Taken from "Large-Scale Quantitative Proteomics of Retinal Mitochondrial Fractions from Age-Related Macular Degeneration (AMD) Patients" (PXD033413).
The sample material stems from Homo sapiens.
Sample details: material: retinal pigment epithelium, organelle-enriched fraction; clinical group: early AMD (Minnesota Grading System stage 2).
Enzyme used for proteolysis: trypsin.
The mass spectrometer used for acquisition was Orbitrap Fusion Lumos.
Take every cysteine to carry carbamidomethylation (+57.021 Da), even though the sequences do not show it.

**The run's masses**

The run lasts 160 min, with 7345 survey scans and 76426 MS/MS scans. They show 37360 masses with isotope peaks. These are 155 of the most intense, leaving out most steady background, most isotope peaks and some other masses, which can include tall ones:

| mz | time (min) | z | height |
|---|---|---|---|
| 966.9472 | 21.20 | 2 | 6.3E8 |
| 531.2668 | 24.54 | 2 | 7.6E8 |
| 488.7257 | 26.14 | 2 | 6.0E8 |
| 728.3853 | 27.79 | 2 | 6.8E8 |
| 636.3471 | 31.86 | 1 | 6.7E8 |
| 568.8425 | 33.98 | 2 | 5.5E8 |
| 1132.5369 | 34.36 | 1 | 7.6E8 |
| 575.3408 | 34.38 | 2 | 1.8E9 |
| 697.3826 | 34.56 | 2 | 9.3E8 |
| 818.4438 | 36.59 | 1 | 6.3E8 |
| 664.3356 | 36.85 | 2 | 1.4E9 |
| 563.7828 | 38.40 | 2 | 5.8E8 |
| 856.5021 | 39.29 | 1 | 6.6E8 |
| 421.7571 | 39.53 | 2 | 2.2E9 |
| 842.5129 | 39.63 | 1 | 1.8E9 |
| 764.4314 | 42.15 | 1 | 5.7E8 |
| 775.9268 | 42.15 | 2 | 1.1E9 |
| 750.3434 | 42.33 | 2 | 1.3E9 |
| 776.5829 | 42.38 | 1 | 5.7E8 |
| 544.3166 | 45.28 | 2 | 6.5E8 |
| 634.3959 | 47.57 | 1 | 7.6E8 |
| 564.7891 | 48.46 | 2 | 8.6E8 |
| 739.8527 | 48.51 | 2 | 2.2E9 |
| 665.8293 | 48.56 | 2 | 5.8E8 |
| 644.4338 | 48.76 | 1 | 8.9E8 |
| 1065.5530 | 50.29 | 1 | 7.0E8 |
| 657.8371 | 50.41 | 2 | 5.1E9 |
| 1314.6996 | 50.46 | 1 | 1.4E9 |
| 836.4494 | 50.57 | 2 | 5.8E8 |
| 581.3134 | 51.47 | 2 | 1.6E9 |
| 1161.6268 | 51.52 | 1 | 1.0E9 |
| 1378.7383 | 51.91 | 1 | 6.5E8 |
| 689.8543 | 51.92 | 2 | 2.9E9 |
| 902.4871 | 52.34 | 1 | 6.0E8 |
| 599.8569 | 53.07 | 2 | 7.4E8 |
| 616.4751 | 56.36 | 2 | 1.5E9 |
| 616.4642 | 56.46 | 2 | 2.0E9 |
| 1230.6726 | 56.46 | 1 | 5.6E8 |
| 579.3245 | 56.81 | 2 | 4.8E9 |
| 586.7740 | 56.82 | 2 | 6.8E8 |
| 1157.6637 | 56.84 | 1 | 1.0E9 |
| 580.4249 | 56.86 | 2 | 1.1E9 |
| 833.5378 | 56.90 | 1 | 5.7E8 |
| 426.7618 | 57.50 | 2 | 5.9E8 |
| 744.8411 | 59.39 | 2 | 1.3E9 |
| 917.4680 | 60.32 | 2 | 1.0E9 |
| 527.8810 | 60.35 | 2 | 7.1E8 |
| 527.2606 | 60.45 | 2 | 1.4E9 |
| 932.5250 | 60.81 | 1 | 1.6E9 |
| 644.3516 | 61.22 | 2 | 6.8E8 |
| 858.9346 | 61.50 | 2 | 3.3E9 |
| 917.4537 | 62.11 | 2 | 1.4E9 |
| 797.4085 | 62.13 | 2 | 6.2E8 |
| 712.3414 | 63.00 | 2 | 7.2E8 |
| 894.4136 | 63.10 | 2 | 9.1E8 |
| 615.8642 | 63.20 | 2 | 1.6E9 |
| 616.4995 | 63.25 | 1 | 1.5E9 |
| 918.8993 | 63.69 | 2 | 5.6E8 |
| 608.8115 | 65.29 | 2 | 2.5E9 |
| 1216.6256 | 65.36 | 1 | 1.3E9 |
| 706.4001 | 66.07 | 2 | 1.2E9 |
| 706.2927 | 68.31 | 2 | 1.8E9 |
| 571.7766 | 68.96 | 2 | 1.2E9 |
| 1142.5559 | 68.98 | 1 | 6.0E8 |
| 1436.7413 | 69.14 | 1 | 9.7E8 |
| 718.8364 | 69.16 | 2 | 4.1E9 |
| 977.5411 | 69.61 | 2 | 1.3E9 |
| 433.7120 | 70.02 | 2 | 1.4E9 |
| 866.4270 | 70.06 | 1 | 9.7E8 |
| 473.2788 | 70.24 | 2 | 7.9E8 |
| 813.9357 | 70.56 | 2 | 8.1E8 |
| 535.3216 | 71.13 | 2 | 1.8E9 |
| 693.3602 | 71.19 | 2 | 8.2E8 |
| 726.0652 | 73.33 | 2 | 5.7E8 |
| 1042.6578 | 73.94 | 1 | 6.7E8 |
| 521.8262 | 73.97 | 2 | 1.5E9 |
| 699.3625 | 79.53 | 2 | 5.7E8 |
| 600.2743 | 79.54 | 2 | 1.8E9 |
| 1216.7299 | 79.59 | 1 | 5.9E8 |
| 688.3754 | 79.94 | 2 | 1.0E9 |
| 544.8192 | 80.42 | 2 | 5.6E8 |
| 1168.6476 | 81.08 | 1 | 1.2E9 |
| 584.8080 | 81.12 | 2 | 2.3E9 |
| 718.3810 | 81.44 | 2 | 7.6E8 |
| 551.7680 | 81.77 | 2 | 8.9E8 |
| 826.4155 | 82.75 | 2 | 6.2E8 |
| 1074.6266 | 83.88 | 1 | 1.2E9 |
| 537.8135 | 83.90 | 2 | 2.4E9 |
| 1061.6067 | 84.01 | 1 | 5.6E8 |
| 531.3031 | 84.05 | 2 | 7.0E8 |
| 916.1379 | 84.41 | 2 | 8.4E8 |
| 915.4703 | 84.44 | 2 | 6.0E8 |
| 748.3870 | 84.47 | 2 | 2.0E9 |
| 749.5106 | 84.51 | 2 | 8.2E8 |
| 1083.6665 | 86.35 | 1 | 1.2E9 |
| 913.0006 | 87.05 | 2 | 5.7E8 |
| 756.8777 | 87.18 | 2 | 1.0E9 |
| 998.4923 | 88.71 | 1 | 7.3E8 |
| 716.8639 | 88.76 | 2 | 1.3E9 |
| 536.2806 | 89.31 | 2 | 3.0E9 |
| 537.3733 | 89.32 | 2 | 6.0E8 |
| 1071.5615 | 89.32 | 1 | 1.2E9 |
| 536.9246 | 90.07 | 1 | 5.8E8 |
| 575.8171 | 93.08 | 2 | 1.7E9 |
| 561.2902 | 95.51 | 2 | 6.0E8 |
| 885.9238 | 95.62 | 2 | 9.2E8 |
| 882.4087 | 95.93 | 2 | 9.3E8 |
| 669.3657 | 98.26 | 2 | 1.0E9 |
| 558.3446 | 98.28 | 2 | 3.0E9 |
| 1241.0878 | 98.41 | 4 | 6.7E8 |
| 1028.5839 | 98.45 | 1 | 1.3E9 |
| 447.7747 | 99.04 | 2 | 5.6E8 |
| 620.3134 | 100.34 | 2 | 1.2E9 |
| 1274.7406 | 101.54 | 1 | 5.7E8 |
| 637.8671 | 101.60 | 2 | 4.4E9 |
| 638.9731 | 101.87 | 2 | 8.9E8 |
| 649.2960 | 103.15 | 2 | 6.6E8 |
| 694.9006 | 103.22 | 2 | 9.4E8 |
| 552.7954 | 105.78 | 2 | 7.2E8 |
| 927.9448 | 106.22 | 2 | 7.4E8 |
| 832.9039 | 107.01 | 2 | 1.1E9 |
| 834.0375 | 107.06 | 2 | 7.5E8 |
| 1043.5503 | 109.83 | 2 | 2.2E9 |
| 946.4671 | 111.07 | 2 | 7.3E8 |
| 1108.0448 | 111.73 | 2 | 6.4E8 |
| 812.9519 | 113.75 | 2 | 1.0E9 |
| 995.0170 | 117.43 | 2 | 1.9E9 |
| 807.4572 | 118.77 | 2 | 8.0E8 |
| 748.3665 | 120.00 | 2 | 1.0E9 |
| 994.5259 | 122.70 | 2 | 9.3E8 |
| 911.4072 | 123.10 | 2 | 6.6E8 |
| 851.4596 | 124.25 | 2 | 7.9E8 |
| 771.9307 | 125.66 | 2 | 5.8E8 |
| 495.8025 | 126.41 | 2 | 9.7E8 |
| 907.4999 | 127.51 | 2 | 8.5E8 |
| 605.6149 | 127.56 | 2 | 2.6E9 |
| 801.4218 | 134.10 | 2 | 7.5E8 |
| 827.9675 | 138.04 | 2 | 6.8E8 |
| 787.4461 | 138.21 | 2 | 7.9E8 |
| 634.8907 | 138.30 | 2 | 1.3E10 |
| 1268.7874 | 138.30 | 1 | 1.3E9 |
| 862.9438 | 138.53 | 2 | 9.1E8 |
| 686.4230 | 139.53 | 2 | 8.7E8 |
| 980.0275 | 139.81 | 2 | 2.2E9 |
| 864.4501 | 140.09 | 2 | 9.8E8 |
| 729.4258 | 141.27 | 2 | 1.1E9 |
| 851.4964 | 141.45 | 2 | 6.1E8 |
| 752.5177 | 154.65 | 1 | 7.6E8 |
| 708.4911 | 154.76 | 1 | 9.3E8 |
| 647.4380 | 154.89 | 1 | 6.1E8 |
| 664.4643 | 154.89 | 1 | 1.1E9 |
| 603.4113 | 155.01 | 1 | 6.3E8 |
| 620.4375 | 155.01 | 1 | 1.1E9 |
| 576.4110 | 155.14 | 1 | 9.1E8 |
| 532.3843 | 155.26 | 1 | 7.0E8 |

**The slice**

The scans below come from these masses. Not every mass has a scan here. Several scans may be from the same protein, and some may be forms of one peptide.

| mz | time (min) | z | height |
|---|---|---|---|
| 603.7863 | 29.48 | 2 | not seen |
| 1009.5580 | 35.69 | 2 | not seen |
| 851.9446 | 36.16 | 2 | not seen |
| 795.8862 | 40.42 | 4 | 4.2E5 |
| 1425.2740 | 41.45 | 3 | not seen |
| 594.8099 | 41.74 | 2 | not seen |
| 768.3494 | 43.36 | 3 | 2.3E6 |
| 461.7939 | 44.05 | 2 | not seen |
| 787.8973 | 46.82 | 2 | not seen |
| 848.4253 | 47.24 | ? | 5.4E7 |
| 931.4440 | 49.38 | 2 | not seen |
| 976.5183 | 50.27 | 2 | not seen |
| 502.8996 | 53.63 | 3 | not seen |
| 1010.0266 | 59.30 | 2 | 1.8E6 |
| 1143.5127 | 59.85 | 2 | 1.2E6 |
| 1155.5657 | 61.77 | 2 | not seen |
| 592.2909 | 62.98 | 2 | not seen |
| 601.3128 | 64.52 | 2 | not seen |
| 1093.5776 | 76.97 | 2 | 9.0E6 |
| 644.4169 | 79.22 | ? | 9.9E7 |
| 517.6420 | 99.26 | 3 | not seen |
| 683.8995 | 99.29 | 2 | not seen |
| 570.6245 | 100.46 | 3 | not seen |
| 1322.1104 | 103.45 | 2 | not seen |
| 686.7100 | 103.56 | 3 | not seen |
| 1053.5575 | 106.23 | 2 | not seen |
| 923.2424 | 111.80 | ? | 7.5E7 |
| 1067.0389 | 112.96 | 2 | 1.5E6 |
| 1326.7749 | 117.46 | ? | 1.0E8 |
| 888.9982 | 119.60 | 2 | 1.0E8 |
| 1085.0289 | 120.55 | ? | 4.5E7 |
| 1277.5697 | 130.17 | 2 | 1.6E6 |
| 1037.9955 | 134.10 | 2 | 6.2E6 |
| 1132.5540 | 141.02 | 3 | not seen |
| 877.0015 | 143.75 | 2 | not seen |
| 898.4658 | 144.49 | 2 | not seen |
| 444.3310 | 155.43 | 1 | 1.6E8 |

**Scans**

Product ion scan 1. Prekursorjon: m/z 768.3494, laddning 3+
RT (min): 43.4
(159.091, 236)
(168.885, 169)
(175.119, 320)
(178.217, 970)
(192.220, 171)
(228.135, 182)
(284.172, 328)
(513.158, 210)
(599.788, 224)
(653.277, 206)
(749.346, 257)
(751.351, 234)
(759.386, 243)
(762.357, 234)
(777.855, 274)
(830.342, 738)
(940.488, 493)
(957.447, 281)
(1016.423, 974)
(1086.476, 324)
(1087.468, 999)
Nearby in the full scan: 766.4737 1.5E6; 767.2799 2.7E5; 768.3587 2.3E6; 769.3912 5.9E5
Fragment ions: 159.09 -> immonium W | 284.17 -> y2 | 599.79 -> b11-H2O^2+ | 749.35 -> b6 | 777.86 -> y13^2+ | 830.34 -> y6 | 1016.42 -> y7 | 1086.48 -> b10-NH3 | 1087.47 -> y8
Candidate peptides:
- QEAEKYPGAELAWCQEEHK: 0.90

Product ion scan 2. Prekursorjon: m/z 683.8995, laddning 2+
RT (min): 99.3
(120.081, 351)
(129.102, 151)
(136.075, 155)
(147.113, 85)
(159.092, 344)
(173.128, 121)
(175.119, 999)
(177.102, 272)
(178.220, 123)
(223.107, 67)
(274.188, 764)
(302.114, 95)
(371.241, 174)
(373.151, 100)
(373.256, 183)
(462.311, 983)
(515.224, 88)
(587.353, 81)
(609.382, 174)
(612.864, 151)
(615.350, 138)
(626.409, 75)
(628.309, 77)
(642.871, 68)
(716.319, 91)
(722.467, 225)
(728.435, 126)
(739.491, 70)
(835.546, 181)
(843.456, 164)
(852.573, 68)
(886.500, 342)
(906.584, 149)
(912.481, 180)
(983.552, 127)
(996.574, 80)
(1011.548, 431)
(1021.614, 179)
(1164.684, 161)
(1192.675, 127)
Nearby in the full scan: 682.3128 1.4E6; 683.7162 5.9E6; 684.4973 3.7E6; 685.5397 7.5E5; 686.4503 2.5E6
Fragment ions: 159.09 -> immonium W | 175.12 -> y1 | 274.19 -> y2 | 302.11 -> internal-WD | 371.24 -> y3 | 373.15 -> internal-AWD | 462.31 -> y8^2+ | 515.22 -> b5 | 609.38 -> y5-NH3 | 612.86 -> y10^2+ | 626.41 -> y5 | 628.31 -> b6 | 722.47 -> y6-NH3 | 739.49 -> y6 | 835.55 -> y7-NH3 | 852.57 -> y7 | 906.58 -> y8-NH3 | 1021.61 -> y9-NH3 | 1164.68 -> a11 | 1192.68 -> b11
Candidate peptides:
- AAWDALIVRPVR: 0.99

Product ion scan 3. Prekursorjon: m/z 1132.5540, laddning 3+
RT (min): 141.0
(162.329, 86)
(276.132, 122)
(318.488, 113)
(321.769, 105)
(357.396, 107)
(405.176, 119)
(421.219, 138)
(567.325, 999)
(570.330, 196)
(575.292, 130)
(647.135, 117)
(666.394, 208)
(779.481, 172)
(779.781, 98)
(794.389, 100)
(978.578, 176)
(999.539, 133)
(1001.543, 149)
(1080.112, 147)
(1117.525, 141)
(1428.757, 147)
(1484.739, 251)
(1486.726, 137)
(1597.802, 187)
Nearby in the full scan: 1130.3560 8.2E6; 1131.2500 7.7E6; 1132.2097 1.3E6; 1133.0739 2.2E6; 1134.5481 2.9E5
Fragment ions: 405.18 -> internal-FQE | 421.22 -> internal-VPSH | 567.33 -> y5 | 575.29 -> b5 | 666.39 -> y6 | 779.48 -> y7 | 978.58 -> y9 | 1484.74 -> y13 | 1597.80 -> y14
Candidate peptides:
- LGFQEFYIQGGDWGSLICTNMAQLVPSHVK: 0.60
- other: 0.40

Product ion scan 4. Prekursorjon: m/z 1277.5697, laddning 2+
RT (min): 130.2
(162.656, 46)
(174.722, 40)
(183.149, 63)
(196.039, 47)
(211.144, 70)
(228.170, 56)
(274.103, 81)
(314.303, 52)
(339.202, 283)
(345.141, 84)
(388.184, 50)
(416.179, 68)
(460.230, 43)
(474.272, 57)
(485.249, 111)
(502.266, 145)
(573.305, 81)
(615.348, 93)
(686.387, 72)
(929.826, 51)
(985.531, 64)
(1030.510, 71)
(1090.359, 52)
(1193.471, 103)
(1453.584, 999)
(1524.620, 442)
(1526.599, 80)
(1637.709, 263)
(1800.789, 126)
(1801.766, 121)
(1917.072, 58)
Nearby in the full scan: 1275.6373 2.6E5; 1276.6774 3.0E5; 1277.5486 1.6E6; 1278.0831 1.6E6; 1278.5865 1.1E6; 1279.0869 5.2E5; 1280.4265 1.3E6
Fragment ions: 183.15 -> internal-PL-CO | 211.14 -> internal-PL | 274.10 -> b3 | 339.20 -> internal-PLQ | 345.14 -> b4 | 388.18 -> a5 | 416.18 -> b5 | 485.25 -> y3 | 502.27 -> internal-PLQY | 615.35 -> internal-PLQYL | 686.39 -> internal-PLQYLA | 1030.51 -> b10 | 1193.47 -> y10 | 1453.58 -> y12 | 1524.62 -> y13 | 1637.71 -> y14 | 1800.79 -> y15
Candidate peptides:
- ASDAAPLQYLAPYSGCSMGEYFR: 0.90

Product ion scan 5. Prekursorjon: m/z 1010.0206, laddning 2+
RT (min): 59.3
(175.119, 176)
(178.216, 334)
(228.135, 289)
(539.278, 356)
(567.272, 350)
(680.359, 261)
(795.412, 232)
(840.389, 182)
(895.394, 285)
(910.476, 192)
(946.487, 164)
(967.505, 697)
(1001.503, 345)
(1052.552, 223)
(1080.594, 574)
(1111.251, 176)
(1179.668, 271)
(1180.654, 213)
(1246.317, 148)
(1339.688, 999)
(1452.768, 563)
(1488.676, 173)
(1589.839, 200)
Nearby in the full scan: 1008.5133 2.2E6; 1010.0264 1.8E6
Fragment ions: 175.12 -> y1 | 228.14 -> b2 | 539.28 -> a5 | 567.27 -> b5 | 680.36 -> b6 | 795.41 -> y15^2+ | 840.39 -> b7 | 910.48 -> y9 | 967.51 -> y10 | 1001.50 -> precursor-NH3^2+ | 1052.55 -> b9 | 1080.59 -> y11 | 1179.67 -> y12 | 1339.69 -> y13 | 1452.77 -> y14 | 1589.84 -> y15
Candidate peptides:
- INMAHLCVIGSHAVNGVAR: 0.99

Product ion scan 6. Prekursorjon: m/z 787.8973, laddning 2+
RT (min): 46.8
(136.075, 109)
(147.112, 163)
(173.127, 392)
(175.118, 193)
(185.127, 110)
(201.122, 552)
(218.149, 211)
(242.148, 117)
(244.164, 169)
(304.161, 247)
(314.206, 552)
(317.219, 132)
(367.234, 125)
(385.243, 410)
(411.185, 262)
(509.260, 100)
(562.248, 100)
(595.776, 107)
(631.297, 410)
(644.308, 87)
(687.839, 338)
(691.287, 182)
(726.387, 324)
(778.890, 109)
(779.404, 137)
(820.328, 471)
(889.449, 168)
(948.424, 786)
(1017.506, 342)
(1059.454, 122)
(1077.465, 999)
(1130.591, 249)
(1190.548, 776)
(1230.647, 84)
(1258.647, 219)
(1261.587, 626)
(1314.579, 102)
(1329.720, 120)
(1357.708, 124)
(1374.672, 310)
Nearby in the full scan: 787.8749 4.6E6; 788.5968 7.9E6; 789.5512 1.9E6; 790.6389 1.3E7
Fragment ions: 173.13 -> a2 | 175.12 -> y1 | 185.13 -> internal-LA | 201.12 -> b2 | 304.16 -> y2 | 314.21 -> b3 | 367.23 -> b4-H2O | 385.24 -> b4 | 562.25 -> y4 | 595.78 -> y9^2+ | 631.30 -> y10^2+ | 687.84 -> y11^2+ | 691.29 -> y5 | 778.89 -> precursor-H2O^2+ | 820.33 -> y6 | 948.42 -> y7 | 1059.45 -> y8-H2O | 1077.47 -> y8 | 1190.55 -> y9 | 1261.59 -> y10 | 1374.67 -> y11
Candidate peptides:
- SLLALEKEEEEER: 0.99
Probable co-eluting peptide: RAQADLAYQLQVAK [z=2] - 147.11 -> y1 | 218.15 -> y2 | 317.22 -> y3 | 726.39 -> b7 | 889.45 -> b8 | 1017.51 -> b9 | 1130.59 -> b10 | 1258.65 -> b11

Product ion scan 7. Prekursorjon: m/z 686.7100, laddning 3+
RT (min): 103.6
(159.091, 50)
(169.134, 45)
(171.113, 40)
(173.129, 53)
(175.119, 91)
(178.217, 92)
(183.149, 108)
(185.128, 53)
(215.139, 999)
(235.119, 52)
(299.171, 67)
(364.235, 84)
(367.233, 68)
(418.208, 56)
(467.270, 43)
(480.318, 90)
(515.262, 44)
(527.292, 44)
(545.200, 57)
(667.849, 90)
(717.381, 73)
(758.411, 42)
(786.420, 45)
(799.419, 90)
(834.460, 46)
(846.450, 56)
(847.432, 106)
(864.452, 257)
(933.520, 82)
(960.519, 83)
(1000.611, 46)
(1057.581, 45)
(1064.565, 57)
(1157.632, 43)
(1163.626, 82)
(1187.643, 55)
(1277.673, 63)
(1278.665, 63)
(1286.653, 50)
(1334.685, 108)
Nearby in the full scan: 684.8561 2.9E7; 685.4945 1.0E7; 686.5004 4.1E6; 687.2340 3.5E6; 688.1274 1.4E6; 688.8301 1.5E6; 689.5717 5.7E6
Fragment ions: 171.11 -> internal-LG | 215.14 -> y2 | 364.24 -> b3 | 467.27 -> b8^2+ | 527.29 -> b4 | 667.85 -> b12^2+ | 834.46 -> b7 | 933.52 -> b8 | 1064.57 -> b9 | 1163.63 -> b10 | 1277.67 -> b11 | 1334.69 -> b12
Candidate peptides:
- LLHYLGHVMVNGPTTPIPV: 0.99

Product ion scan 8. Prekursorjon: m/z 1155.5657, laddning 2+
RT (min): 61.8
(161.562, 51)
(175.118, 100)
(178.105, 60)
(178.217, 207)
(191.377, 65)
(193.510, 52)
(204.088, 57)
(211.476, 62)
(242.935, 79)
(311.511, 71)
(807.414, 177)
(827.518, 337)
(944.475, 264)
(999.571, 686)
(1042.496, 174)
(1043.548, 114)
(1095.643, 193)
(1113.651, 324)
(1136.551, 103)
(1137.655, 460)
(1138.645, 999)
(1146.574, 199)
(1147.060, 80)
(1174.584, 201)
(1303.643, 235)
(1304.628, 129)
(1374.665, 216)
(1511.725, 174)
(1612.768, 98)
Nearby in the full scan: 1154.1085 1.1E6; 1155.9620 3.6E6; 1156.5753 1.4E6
Fragment ions: 175.12 -> y1 | 807.41 -> y7 | 944.48 -> y8 | 1042.50 -> y19^2+ | 1043.55 -> y9 | 1136.55 -> b11 | 1146.57 -> precursor-H2O^2+ | 1147.06 -> precursor-NH3^2+ | 1174.58 -> y10 | 1303.64 -> y11 | 1374.67 -> y12 | 1511.73 -> y13 | 1612.77 -> y14
Candidate peptides:
- ILAGDVETHAEMVHSAFQAQR: 0.99

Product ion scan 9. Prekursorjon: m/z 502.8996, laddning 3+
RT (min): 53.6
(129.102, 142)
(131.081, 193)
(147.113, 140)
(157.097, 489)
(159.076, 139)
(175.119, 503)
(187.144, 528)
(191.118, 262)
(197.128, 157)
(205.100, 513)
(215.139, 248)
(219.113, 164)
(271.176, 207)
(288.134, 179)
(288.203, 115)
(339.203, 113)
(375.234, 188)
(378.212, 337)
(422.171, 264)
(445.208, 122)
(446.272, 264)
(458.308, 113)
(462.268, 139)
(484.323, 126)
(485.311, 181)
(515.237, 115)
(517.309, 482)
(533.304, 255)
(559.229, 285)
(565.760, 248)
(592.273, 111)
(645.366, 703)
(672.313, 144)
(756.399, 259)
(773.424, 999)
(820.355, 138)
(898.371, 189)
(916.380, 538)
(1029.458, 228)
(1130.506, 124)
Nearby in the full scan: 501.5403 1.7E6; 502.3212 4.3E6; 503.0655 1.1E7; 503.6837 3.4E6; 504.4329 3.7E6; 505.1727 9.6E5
Fragment ions: 129.10 -> y1-H2O | 131.08 -> a2 | 147.11 -> y1 | 159.08 -> b2 | 288.13 -> b3-H2O | 422.17 -> y3 | 515.24 -> y8^2+ | 559.23 -> y4 | 565.76 -> y9^2+ | 592.27 -> y10-H2O^2+ | 672.31 -> y5 | 898.37 -> y7-H2O | 916.38 -> y7 | 1029.46 -> y8 | 1130.51 -> y9
Candidate peptides:
- GTFATLS(fo)ELHCDK: 0.90

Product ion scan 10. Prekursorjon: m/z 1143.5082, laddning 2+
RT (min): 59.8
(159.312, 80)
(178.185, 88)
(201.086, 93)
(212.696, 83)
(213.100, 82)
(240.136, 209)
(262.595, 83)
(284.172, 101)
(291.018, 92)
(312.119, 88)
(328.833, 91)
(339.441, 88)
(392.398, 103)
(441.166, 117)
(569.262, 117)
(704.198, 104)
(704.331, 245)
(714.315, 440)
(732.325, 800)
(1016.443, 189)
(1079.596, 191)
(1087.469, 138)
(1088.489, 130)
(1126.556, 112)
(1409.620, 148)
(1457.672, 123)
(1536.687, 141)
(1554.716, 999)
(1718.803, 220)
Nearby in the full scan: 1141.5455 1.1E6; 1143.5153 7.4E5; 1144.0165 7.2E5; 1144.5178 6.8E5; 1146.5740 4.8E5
Against scan 1, the neutral mass is about 17.02 Da lighter. Shared peaks include that scan's y2, y7 and y8. Shifted by that mass: scan 1's b6 to 732.33.
Fragment ions: 284.17 -> y2 | 312.12 -> b3 | 441.17 -> b4 | 569.26 -> b5 | 704.33 -> a6 | 714.32 -> b6-H2O | 732.33 -> b6 | 1016.44 -> y7 | 1087.47 -> y8 | 1457.67 -> y12 | 1536.69 -> y13-H2O | 1554.72 -> y13
Candidate peptides:
- (pyro)-QEAEKYPGAELAWCQEEHK: 0.90

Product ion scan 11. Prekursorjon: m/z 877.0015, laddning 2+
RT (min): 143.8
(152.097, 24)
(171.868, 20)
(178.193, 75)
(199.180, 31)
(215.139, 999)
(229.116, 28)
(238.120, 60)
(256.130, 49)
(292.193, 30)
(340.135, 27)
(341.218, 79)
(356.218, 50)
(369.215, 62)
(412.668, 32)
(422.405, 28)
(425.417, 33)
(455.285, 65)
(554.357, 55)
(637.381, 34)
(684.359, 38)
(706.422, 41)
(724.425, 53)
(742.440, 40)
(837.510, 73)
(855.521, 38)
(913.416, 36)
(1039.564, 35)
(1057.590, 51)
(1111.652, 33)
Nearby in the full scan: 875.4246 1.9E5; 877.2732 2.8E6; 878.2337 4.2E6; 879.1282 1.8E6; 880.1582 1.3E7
Fragment ions: 199.18 -> a2 | 215.14 -> y2 | 238.12 -> internal-PTG-H2O | 256.13 -> internal-PTG | 356.22 -> b3 | 369.22 -> internal-IPTG | 455.29 -> b4 | 554.36 -> b5 | 637.38 -> b6-H2O | 724.43 -> b7-H2O | 742.44 -> b7 | 837.51 -> b8-H2O | 855.52 -> b8 | 1039.56 -> b10-H2O | 1057.59 -> b10
Candidate peptides:
- LLEVVTSISDIPTGIPV: 0.90

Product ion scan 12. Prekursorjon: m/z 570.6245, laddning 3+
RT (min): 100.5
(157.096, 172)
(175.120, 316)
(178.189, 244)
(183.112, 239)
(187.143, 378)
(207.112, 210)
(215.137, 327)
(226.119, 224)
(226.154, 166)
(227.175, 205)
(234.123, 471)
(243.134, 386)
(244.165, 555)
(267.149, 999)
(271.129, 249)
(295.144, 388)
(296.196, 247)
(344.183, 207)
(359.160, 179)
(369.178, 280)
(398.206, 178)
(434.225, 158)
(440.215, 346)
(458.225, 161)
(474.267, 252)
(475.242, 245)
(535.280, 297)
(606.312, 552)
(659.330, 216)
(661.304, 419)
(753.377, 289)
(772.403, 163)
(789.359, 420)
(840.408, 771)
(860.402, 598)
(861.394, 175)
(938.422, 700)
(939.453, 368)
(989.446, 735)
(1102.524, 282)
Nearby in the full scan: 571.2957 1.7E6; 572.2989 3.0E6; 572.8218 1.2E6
Fragment ions: 175.12 -> y1 | 267.15 -> a2 | 295.14 -> b2 | 475.24 -> y3 | 661.30 -> y5 | 789.36 -> y6 | 860.40 -> y7 | 989.45 -> y8 | 1102.52 -> y9
Candidate peptides:
- FFVTLLEAQADYHR: 0.99

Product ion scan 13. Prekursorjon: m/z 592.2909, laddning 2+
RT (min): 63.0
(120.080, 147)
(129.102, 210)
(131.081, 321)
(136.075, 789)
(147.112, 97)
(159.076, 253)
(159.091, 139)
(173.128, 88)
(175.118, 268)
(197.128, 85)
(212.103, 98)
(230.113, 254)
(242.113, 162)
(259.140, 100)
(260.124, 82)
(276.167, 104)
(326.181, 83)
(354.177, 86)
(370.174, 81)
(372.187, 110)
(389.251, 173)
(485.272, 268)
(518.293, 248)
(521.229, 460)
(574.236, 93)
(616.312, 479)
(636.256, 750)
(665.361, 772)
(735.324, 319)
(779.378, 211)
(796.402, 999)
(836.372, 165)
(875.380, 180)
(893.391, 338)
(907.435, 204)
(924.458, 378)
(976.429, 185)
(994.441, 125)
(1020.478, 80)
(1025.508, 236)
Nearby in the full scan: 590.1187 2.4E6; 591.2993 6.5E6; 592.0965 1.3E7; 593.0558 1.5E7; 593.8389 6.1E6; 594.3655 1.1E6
Fragment ions: 120.08 -> immonium F | 131.08 -> a2 | 159.08 -> b2 | 175.12 -> y1 | 212.10 -> internal-TQ-H2O | 230.11 -> internal-TQ | 242.11 -> b3-H2O | 259.14 -> y2-NH3 | 260.12 -> b3 | 276.17 -> y2 | 370.17 -> b4-H2O | 389.25 -> y3 | 518.29 -> y4 | 665.36 -> y5 | 779.38 -> y6-NH3 | 796.40 -> y6 | 907.44 -> y7-NH3 | 924.46 -> y7 | 1025.51 -> y8
Candidate peptides:
- SATQMFELTR: 0.99

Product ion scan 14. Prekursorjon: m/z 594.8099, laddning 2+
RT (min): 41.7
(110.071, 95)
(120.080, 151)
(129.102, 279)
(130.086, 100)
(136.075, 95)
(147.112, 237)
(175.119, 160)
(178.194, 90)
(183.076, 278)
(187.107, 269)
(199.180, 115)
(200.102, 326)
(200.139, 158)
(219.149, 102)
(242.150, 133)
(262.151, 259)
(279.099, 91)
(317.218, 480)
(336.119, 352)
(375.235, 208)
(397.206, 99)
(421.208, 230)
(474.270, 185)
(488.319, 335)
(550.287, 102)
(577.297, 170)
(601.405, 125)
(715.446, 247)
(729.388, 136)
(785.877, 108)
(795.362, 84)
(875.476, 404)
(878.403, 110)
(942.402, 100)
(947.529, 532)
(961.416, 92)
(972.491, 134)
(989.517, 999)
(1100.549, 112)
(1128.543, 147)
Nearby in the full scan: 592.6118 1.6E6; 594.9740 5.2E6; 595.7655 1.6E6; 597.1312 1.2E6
Fragment ions: 175.12 -> y1 | 183.08 -> b2-NH3 | 200.10 -> b2 | 262.15 -> y2 | 375.24 -> y3 | 488.32 -> y4 | 550.29 -> y9-H2O^2+ | 601.41 -> y5 | 715.45 -> y6 | 875.48 -> y7 | 972.49 -> y8-NH3 | 989.52 -> y8 | 1100.55 -> y9-NH3
Candidate peptides:
- AQNCNILLSR: 0.99

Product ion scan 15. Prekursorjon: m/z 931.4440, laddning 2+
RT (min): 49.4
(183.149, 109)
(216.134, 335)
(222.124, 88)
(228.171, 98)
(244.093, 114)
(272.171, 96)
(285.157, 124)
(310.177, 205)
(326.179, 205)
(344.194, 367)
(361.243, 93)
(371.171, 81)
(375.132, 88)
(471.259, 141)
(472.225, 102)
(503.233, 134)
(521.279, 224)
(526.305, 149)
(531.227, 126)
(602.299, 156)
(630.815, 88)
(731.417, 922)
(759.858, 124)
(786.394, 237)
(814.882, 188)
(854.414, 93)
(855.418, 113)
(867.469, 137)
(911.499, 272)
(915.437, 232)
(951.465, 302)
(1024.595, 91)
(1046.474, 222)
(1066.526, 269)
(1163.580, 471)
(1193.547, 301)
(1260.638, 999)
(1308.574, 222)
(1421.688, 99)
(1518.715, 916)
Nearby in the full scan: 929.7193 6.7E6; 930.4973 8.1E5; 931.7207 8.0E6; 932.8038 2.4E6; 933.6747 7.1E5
Fragment ions: 216.13 -> b2 | 272.17 -> y2 | 326.18 -> b3-H2O | 344.19 -> b3 | 759.86 -> y13^2+ | 786.39 -> y7 | 814.88 -> y14-H2O^2+ | 915.44 -> y8 | 1046.47 -> y9 | 1193.55 -> y10 | 1308.57 -> y11 | 1518.72 -> y13
Candidate peptides:
- SKQPLDFMEGNQNTPR: 0.99

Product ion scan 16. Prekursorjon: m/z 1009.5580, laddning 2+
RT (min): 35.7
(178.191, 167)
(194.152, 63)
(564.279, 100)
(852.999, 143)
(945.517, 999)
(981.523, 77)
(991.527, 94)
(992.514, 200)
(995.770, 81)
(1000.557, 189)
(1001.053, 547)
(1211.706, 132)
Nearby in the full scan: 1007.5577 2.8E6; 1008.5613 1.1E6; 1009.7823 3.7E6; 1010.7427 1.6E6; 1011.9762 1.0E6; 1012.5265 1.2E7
Fragment ions: 564.28 -> b5 | 853.00 -> y15^2+ | 1000.56 -> precursor-H2O^2+ | 1001.05 -> precursor-NH3^2+ | 1211.71 -> y11
Candidate peptides:
- (ac)-AAEIHSRPQSSRPVLLSK: 0.60
- other: 0.40

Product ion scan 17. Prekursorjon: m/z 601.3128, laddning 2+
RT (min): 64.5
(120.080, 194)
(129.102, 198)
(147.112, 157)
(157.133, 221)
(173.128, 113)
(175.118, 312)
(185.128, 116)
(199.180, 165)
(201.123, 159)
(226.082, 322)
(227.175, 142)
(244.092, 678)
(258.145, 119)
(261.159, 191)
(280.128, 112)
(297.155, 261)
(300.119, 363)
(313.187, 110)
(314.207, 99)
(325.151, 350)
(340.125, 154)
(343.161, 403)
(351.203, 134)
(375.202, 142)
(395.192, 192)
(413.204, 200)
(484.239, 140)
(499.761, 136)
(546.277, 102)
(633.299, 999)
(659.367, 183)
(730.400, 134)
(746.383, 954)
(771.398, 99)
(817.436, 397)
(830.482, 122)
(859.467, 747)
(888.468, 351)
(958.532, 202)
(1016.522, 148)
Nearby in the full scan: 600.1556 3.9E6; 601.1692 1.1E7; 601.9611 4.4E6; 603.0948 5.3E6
Fragment ions: 120.08 -> immonium F | 129.10 -> y1-H2O | 147.11 -> y1 | 199.18 -> internal-LI-CO | 226.08 -> b2-H2O | 227.18 -> internal-LI | 244.09 -> b2 | 280.13 -> y6-NH3^2+ | 325.15 -> b3-H2O | 343.16 -> b3 | 351.20 -> y3 | 633.30 -> y7 | 746.38 -> y8 | 859.47 -> y9 | 958.53 -> y10
Candidate peptides:
- ENVLIGD(-h2o)GAGFK: 0.85
- other: 0.15

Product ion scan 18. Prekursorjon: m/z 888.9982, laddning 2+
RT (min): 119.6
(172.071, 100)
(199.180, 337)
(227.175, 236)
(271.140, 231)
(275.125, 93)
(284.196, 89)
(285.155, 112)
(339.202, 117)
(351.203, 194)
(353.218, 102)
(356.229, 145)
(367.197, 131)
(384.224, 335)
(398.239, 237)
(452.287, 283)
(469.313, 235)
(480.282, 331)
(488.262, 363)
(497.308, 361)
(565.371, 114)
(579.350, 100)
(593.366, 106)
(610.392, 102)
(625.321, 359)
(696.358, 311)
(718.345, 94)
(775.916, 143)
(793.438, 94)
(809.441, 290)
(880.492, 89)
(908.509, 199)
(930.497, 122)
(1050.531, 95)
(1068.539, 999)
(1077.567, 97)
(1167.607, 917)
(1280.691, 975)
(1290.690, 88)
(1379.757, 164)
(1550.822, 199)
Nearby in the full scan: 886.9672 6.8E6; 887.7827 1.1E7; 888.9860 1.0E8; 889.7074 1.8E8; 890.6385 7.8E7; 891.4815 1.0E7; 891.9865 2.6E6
Fragment ions: 172.07 -> internal-GN | 199.18 -> a2 | 227.18 -> b2 | 271.14 -> internal-GNV | 275.13 -> internal-HH | 284.20 -> b3 | 285.16 -> internal-LGN | 351.20 -> y3 | 384.22 -> internal-LGNV | 398.24 -> b4 | 469.31 -> a5 | 480.28 -> b5-NH3 | 488.26 -> y4 | 497.31 -> b5 | 593.37 -> b6-NH3 | 610.39 -> b6 | 625.32 -> y5 | 696.36 -> y6 | 775.92 -> y14^2+ | 809.44 -> y7 | 880.49 -> precursor-NH3^2+ | 908.51 -> y8 | 1068.54 -> y9 | 1167.61 -> y10 | 1280.69 -> y11 | 1379.76 -> y12 | 1550.82 -> y14
Candidate peptides:
- LLGNVLVCVLAHHFGK: 0.99

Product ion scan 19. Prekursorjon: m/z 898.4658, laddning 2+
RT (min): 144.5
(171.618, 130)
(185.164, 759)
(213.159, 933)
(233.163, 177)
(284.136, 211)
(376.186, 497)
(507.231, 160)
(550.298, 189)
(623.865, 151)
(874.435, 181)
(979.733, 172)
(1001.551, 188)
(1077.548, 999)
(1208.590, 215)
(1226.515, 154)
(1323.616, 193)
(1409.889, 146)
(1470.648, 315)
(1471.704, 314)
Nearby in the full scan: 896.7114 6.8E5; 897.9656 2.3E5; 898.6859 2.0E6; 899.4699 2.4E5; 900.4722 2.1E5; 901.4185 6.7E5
Fragment ions: 185.16 -> a2 | 213.16 -> b2 | 284.14 -> internal-PW | 376.19 -> internal-IFD | 550.30 -> y5 | 1077.55 -> y9 | 1208.59 -> y10 | 1323.62 -> y11
Candidate peptides:
- IVIFDMPWLMNAAFK: 0.90

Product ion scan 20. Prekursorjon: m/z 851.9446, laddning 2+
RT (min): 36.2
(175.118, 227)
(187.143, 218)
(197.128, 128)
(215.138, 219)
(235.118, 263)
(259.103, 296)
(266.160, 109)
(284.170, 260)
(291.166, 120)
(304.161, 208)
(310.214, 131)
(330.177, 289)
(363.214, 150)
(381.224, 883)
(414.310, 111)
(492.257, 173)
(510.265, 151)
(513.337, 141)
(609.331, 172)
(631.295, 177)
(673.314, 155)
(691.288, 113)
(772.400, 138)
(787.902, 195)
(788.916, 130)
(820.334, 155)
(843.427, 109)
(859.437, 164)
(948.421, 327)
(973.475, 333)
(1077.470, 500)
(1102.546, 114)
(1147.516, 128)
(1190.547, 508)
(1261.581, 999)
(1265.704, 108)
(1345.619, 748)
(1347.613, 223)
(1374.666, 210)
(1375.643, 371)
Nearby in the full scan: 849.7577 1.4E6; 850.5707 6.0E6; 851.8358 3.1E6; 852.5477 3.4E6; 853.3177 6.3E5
Relative to scan 6, this peptide measures about 128.09 Da heavier. Recurring here: that scan's y5, y6, y7, y8, y9, y10, y10^2+ and y11. Shifted by that mass: scan 6's b4 to 513.34 (b5 here).
Fragment ions: 175.12 -> y1 | 304.16 -> y2 | 513.34 -> b5 | 631.30 -> y10^2+ | 691.29 -> y5 | 787.90 -> y13^2+ | 820.33 -> y6 | 843.43 -> precursor-NH3^2+ | 948.42 -> y7 | 1077.47 -> y8 | 1190.55 -> y9 | 1261.58 -> y10 | 1374.67 -> y11
Candidate peptides:
- KSLLALEKEEEEER: 0.99
Probable co-eluting peptide: LTLNCQNSYVEPHK [z=2] - 215.14 -> b2 | 284.17 -> y2 | 381.22 -> y3 | 510.27 -> y4 | 609.33 -> y5 | 772.40 -> y6 | 973.48 -> y8

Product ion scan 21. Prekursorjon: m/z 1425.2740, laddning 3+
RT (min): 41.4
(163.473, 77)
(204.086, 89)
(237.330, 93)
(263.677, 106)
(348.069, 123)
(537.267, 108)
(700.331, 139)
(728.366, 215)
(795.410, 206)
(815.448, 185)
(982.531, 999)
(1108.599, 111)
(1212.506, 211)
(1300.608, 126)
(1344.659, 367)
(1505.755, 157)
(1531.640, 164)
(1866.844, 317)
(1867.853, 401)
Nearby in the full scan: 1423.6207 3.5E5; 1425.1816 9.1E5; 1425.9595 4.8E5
Fragment ions: none made
Candidate peptides: not identified

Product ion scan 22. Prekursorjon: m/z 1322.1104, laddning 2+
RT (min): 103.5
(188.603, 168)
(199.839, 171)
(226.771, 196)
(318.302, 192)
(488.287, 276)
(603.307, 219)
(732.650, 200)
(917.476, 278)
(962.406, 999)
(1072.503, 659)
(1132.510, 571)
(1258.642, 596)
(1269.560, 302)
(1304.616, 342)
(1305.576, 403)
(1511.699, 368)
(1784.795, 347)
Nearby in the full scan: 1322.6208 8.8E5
Fragment ions: 962.41 -> y8 | 1072.50 -> y18^2+ | 1132.51 -> y10 | 1269.56 -> y11 | 1511.70 -> b13 | 1784.80 -> y15
Candidate peptides:
- GDVIDPYVCIEIHGIPADCSEQR: 0.60
- other: 0.40

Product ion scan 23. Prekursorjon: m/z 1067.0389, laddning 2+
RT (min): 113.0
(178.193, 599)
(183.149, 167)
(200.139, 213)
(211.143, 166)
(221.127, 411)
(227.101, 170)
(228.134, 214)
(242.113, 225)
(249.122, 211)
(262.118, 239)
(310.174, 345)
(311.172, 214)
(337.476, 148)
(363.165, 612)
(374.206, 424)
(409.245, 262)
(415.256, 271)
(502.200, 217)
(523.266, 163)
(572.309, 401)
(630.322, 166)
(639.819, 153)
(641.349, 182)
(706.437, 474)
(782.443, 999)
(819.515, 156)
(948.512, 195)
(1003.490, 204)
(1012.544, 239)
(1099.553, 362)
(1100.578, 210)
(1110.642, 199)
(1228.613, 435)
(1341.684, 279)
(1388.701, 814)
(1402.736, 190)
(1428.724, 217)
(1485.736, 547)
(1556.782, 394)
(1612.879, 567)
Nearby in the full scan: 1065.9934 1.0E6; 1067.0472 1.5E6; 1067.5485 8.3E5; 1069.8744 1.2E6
Fragment ions: 183.15 -> internal-PI-CO | 200.14 -> internal-NL-CO | 211.14 -> internal-PI | 221.13 -> a2 | 227.10 -> internal-EP | 228.13 -> internal-NL | 249.12 -> b2 | 262.12 -> internal-FN | 310.17 -> y2 | 363.17 -> b3 | 374.21 -> internal-PIY | 409.25 -> y3 | 572.31 -> y4 | 630.32 -> b6-H2O | 782.44 -> y6 | 1012.54 -> y8 | 1099.55 -> y9 | 1228.61 -> y10 | 1341.68 -> y11 | 1428.72 -> y12 | 1485.74 -> y13 | 1556.78 -> y14
Candidate peptides:
- TFNLTAGSLESTEPIYVYK: 0.99

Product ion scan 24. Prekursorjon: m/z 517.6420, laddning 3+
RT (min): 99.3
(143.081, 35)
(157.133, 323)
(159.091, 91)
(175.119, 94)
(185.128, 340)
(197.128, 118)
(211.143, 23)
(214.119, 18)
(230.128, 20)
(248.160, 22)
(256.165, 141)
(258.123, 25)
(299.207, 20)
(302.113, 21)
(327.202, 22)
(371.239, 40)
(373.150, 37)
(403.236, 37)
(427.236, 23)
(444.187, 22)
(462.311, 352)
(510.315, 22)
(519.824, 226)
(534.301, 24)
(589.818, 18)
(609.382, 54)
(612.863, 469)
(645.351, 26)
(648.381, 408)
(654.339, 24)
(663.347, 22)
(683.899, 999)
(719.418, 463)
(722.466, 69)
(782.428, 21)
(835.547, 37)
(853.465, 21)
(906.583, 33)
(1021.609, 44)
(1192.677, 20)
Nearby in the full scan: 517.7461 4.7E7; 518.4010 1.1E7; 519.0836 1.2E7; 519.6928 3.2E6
Compared with scan 2, this peptide measures about 184.12 Da heavier. Recurring here: that scan's y1, y3, y8^2+ and y10^2+.
Fragment ions: 143.08 -> internal-AA | 157.13 -> a2 | 159.09 -> immonium W | 175.12 -> y1 | 185.13 -> b2 | 197.13 -> internal-PV | 214.12 -> internal-AAA | 230.13 -> internal-AW-CO | 256.17 -> b3 | 258.12 -> internal-AW | 299.21 -> a4 | 302.11 -> internal-WD | 327.20 -> b4 | 371.24 -> y3 | 373.15 -> internal-AWD | 444.19 -> internal-AAWD | 462.31 -> y8^2+ | 510.32 -> y4-NH3 | 519.82 -> y9^2+ | 609.38 -> y5-NH3 | 612.86 -> y10^2+ | 648.38 -> y11^2+ | 683.90 -> y12^2+ | 719.42 -> y13^2+ | 722.47 -> y6-NH3 | 835.55 -> y7-NH3 | 906.58 -> y8-NH3 | 1021.61 -> y9-NH3
Candidate peptides:
- LAAAWDALIVRPVR: 0.99

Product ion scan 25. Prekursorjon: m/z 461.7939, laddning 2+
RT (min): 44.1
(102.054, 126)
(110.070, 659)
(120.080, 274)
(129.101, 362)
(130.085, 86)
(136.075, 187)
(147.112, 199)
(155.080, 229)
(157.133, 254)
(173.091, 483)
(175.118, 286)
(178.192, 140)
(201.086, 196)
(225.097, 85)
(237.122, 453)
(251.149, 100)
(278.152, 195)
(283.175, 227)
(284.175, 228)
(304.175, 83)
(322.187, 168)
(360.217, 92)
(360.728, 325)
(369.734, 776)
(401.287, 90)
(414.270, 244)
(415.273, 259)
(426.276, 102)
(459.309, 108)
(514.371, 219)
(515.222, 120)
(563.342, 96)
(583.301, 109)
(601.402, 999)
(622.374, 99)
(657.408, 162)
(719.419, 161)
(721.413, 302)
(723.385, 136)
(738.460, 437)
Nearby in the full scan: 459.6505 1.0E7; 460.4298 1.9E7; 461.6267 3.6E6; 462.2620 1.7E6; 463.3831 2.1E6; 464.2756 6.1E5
Fragment ions: 110.07 -> immonium H | 157.13 -> a2 | 175.12 -> y1 | 225.10 -> internal-HS | 251.15 -> internal-LH | 304.18 -> b3-H2O | 322.19 -> b3 | 360.73 -> y6-H2O^2+ | 369.73 -> y6^2+ | 401.29 -> y3 | 426.28 -> y7^2+ | 514.37 -> y4 | 601.40 -> y5 | 738.46 -> y6
Candidate peptides:
- ALHSLLLR: 0.99

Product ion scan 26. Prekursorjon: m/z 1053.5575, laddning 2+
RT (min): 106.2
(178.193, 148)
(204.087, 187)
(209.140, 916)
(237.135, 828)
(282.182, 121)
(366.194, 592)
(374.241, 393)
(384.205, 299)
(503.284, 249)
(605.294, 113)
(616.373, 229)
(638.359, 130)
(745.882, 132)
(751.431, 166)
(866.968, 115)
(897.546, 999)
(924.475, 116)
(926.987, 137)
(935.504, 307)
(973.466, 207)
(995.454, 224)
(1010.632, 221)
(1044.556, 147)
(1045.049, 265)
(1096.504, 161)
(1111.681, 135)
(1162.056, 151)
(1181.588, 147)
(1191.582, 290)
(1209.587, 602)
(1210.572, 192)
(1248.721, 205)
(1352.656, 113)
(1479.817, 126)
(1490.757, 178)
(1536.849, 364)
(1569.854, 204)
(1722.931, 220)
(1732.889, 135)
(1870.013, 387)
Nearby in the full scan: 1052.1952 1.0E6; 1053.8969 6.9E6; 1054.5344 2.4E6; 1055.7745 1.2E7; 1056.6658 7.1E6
Fragment ions: 209.14 -> a2 | 237.14 -> b2 | 282.18 -> internal-LPA | 366.19 -> b3-H2O | 374.24 -> y3 | 384.21 -> b3 | 503.28 -> y4 | 605.29 -> b11^2+ | 616.37 -> y5 | 638.36 -> internal-PALLEN | 745.88 -> b14^2+ | 897.55 -> y8 | 926.99 -> y17-NH3^2+ | 935.50 -> y17^2+ | 995.45 -> b9 | 1010.63 -> y9 | 1044.56 -> precursor-H2O^2+ | 1045.05 -> precursor-NH3^2+ | 1096.50 -> b10 | 1111.68 -> y10 | 1181.59 -> a11 | 1191.58 -> b11-H2O | 1209.59 -> b11 | 1248.72 -> y11 | 1479.82 -> y14 | 1490.76 -> b14 | 1536.85 -> y15 | 1722.93 -> y16 | 1732.89 -> b16 | 1870.01 -> y17
Candidate peptides:
- HVFWGSGSHTLPALLENLK: 0.99

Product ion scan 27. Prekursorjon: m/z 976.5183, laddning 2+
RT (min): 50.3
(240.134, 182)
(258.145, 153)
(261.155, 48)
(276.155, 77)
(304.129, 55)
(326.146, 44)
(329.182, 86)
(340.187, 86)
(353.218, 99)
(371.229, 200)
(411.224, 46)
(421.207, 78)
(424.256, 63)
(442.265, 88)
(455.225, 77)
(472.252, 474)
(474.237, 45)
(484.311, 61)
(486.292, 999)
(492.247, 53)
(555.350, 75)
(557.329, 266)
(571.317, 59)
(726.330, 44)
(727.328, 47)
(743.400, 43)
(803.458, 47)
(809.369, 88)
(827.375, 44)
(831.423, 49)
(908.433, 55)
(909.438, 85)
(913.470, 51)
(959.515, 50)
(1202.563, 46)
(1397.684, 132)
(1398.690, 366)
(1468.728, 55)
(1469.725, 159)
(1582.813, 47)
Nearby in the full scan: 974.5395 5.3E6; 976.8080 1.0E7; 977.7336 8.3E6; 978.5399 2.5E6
Fragment ions: 240.13 -> b2-H2O | 258.15 -> b2 | 261.16 -> y2 | 326.15 -> internal-PNN | 353.22 -> b3-H2O | 371.23 -> b3 | 455.23 -> y4-NH3 | 472.25 -> y4 | 484.31 -> b4 | 492.25 -> y9-H2O^2+ | 555.35 -> b5 | 571.32 -> y5 | 743.40 -> y7 | 1397.68 -> y13 | 1468.73 -> y14
Candidate peptides:
- EKLIAPVAEEEATVPNNK: 0.90

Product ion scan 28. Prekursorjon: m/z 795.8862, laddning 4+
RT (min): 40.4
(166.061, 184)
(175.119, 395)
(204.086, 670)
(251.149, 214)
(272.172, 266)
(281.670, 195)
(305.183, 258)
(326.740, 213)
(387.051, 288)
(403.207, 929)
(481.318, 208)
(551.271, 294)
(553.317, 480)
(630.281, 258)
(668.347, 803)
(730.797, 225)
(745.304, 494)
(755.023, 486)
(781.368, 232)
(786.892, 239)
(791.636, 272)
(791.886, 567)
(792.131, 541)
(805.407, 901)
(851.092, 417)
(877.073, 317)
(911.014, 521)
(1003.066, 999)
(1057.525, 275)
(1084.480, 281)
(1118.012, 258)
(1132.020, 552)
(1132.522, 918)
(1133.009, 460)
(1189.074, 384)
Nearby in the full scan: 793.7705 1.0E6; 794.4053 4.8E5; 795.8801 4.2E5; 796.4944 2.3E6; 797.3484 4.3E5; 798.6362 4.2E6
Fragment ions: 175.12 -> y1 | 251.15 -> internal-IH | 403.21 -> y6^2+ | 551.27 -> b10^2+ | 553.32 -> y4 | 630.28 -> b6 | 668.35 -> y5 | 745.30 -> b7 | 755.02 -> b20^3+ | 791.64 -> precursor-NH3^4+ | 791.89 -> precursor-NH3^4+ 13C | 792.13 -> precursor-NH3^4+ 13C2 | 805.41 -> y6 | 851.09 -> y21^3+ | 1084.48 -> b10-NH3 | 1132.02 -> b20^2+ | 1132.52 -> b20^2+ 13C
Candidate peptides:
- SAAREDDSIRPFKVETSDEEIHDLHQR: 0.90

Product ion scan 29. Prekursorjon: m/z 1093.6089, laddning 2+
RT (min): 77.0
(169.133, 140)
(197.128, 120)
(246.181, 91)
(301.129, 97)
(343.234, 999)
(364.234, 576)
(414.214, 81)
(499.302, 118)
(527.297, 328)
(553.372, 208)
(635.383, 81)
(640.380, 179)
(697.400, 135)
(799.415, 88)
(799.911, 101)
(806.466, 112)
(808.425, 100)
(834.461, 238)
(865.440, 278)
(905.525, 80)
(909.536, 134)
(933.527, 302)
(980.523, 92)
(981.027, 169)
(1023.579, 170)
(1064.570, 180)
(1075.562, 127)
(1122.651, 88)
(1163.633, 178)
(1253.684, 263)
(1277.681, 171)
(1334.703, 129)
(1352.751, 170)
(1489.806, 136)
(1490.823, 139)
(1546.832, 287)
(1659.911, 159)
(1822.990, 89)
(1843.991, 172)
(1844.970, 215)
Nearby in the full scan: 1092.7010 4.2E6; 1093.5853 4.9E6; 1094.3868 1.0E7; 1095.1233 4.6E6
Relative to scan 7, this peptide measures about 128.10 Da heavier. The peaks in common include that scan's b3, b4, b7, b8, b9, b10, b11 and b12. Shifted by that mass: that scan's y2 to 343.23 (y3 here).
Fragment ions: 169.13 -> internal-PV-CO | 197.13 -> internal-PV | 246.18 -> y2 | 301.13 -> internal-HY | 343.23 -> y3 | 364.23 -> b3 | 414.21 -> internal-LHY | 499.30 -> a4 | 527.30 -> b4 | 553.37 -> y5 | 640.38 -> b5 | 697.40 -> b6 | 806.47 -> a7 | 808.43 -> b15-H2O^2+ | 834.46 -> b7 | 909.54 -> y9 | 933.53 -> b8 | 980.52 -> y18^2+ | 981.03 -> y18^2+ 13C | 1023.58 -> y10 | 1064.57 -> b9 | 1122.65 -> y11 | 1163.63 -> b10 | 1253.68 -> y12 | 1277.68 -> b11 | 1334.70 -> b12 | 1352.75 -> y13 | 1489.81 -> y14 | 1546.83 -> y15 | 1659.91 -> y16 | 1822.99 -> y17 | 1843.99 -> b17
Candidate peptides:
- LLHYLGHVMVNGPTTPIPVK: 0.99

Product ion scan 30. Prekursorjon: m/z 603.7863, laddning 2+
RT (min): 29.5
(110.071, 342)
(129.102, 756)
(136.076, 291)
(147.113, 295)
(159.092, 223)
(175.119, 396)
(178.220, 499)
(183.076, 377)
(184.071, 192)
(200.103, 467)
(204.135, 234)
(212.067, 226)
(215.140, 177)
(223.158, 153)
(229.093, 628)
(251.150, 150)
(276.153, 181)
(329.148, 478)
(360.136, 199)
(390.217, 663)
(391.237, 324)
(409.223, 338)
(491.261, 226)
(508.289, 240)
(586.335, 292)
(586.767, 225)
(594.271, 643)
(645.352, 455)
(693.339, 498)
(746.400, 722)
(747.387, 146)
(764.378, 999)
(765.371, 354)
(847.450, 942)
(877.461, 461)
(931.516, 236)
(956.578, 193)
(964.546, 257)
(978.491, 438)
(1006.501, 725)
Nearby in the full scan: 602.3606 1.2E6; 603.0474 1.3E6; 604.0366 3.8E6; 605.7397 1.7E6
Fragment ions: 110.07 -> immonium H | 175.12 -> y1 | 212.07 -> b2-NH3 | 229.09 -> b2 | 360.14 -> b3 | 409.22 -> y3 | 491.26 -> y4-NH3 | 508.29 -> y4 | 645.35 -> y5 | 746.40 -> y6 | 847.45 -> y7 | 978.49 -> y8
Candidate peptides:
- NNMTTHVSFR: 0.99
Probable co-eluting peptide: AQELAVSTCAR [z=2] - 200.10 -> b2 | 329.15 -> b3 | 594.27 -> y5 | 693.34 -> y6 | 764.38 -> y7 | 877.46 -> y8 | 1006.50 -> y9

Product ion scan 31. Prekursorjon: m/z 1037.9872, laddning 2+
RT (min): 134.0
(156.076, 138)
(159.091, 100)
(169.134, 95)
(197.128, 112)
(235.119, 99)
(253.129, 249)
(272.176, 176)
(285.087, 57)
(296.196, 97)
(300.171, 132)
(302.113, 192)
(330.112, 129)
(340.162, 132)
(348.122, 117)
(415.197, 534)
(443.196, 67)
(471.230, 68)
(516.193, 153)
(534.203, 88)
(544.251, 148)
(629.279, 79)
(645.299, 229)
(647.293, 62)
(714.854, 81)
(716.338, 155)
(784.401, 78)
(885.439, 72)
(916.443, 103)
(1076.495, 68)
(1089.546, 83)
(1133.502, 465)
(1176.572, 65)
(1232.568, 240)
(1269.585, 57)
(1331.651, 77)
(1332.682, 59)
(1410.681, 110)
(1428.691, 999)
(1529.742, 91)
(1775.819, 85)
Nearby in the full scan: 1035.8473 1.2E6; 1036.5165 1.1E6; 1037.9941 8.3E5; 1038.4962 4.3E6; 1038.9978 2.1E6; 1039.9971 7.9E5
Fragment ions: 156.08 -> y1 | 159.09 -> immonium W | 169.13 -> internal-PV-CO | 197.13 -> internal-PV | 235.12 -> y2-H2O | 253.13 -> y2 | 272.18 -> a2 | 296.20 -> internal-PVV | 300.17 -> b2 | 302.11 -> internal-WD | 330.11 -> internal-DMT-H2O | 340.16 -> y3 | 348.12 -> internal-DMT | 415.20 -> b3 | 534.20 -> internal-WDMT | 544.25 -> y5 | 629.28 -> b5-H2O | 645.30 -> y6 | 647.29 -> b5 | 714.85 -> y14^2+ | 716.34 -> y7 | 916.44 -> y9 | 1076.50 -> y10 | 1133.50 -> y11 | 1232.57 -> y12 | 1331.65 -> y13 | 1410.68 -> y14-H2O | 1428.69 -> y14 | 1529.74 -> y15 | 1775.82 -> y17
Candidate peptides:
- IWDMTPVVGCSLATGFSPH: 0.99

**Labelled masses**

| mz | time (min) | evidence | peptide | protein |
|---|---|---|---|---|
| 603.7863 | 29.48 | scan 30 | NNMTTHVSFR | PLCL1 |
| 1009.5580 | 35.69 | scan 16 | (ac)-AAEIHSRPQSSRPVLLSK (uncertain) | WDFY1, if the peptide is right |
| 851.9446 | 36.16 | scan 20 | KSLLALEKEEEEER | DAAM1 |
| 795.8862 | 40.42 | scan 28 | SAAREDDSIRPFKVETSDEEIHDLHQR | EPHX1 |
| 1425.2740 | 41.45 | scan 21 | not assigned | - |
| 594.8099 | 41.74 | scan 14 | AQNCNILLSR | DAAM1 |
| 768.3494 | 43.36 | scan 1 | QEAEKYPGAELAWCQEEHK | OGDHL |
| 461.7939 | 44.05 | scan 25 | ALHSLLLR | PAFAH1B3 |
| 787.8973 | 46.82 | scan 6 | SLLALEKEEEEER | DAAM1 |
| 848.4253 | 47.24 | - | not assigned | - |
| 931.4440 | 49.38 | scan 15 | SKQPLDFMEGNQNTPR | PLCL1 |
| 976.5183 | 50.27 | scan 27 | EKLIAPVAEEEATVPNNK | LDHB |
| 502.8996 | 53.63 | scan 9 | GTFATLS(fo)ELHCDK | HBB (or a close relative) |
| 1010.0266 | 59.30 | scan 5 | INMAHLCVIGSHAVNGVAR | PYGB |
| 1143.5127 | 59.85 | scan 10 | (pyro)-QEAEKYPGAELAWCQEEHK | OGDHL |
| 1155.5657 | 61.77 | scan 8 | ILAGDVETHAEMVHSAFQAQR | CAP2 |
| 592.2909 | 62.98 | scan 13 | SATQMFELTR | DAAM1 |
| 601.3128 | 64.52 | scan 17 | ENVLIGD(-h2o)GAGFK | ACADM |
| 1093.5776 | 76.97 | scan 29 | LLHYLGHVMVNGPTTPIPVK | PC |
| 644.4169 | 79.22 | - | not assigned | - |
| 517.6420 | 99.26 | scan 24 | LAAAWDALIVRPVR | ADPGK |
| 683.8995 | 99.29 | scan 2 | AAWDALIVRPVR | ADPGK |
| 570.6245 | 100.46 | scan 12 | FFVTLLEAQADYHR | ARHGAP17 |
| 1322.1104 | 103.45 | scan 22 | GDVIDPYVCIEIHGIPADCSEQR (uncertain) | PLCL1, if the peptide is right |
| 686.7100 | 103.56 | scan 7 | LLHYLGHVMVNGPTTPIPV | PC |
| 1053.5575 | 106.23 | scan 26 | HVFWGSGSHTLPALLENLK | TFRC |
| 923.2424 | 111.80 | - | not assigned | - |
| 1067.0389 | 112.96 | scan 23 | TFNLTAGSLESTEPIYVYK | PDXDC1 |
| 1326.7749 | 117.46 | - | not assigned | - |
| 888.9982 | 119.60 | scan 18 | LLGNVLVCVLAHHFGK | HBB (or a close relative) |
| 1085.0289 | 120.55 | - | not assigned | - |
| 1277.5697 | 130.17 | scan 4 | ASDAAPLQYLAPYSGCSMGEYFR | ATP5F1A |
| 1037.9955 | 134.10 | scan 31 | IWDMTPVVGCSLATGFSPH | WDFY1 |
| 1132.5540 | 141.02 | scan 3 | LGFQEFYIQGGDWGSLICTNMAQLVPSHVK (uncertain) | EPHX1, if the peptide is right |
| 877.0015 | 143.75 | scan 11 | LLEVVTSISDIPTGIPV | ADPGK |
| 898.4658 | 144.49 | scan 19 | IVIFDMPWLMNAAFK | MOSPD2 |
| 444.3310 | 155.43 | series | probably an ethoxylated polymer, in a series 44.026 Da apart in neutral mass | - |

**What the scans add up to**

- Scans 2, 11 and 24: 3 peptides of ADP-dependent glucokinase (ADPGK, Q9BRR6). These scans cover residues 57-70 and 278-294 of its 497 residues.
- Scans 6, 13, 14 and 20: 4 peptides of Disheveled-associated activator of morphogenesis 1 (DAAM1, Q9Y4D1). These scans cover residues 117-130, 359-368 and 693-702 of its 1078 residues.
- Scans 7 and 29: 2 peptides of Pyruvate carboxylase, mitochondrial (PC, P11498). These scans cover residues 500-519 of its 1178 residues.
- Scans 9 and 18: 2 peptides of Hemoglobin subunit beta (HBB, P68871). These scans cover residues 84-96 and 106-121 of its 147 residues.
- Scans 15 and 30: 2 peptides of Inactive phospholipase C-like protein 1 (PLCL1, Q15111). These scans cover residues 225-240 and 460-469 of its 1095 residues. Scan 22 may belong here too.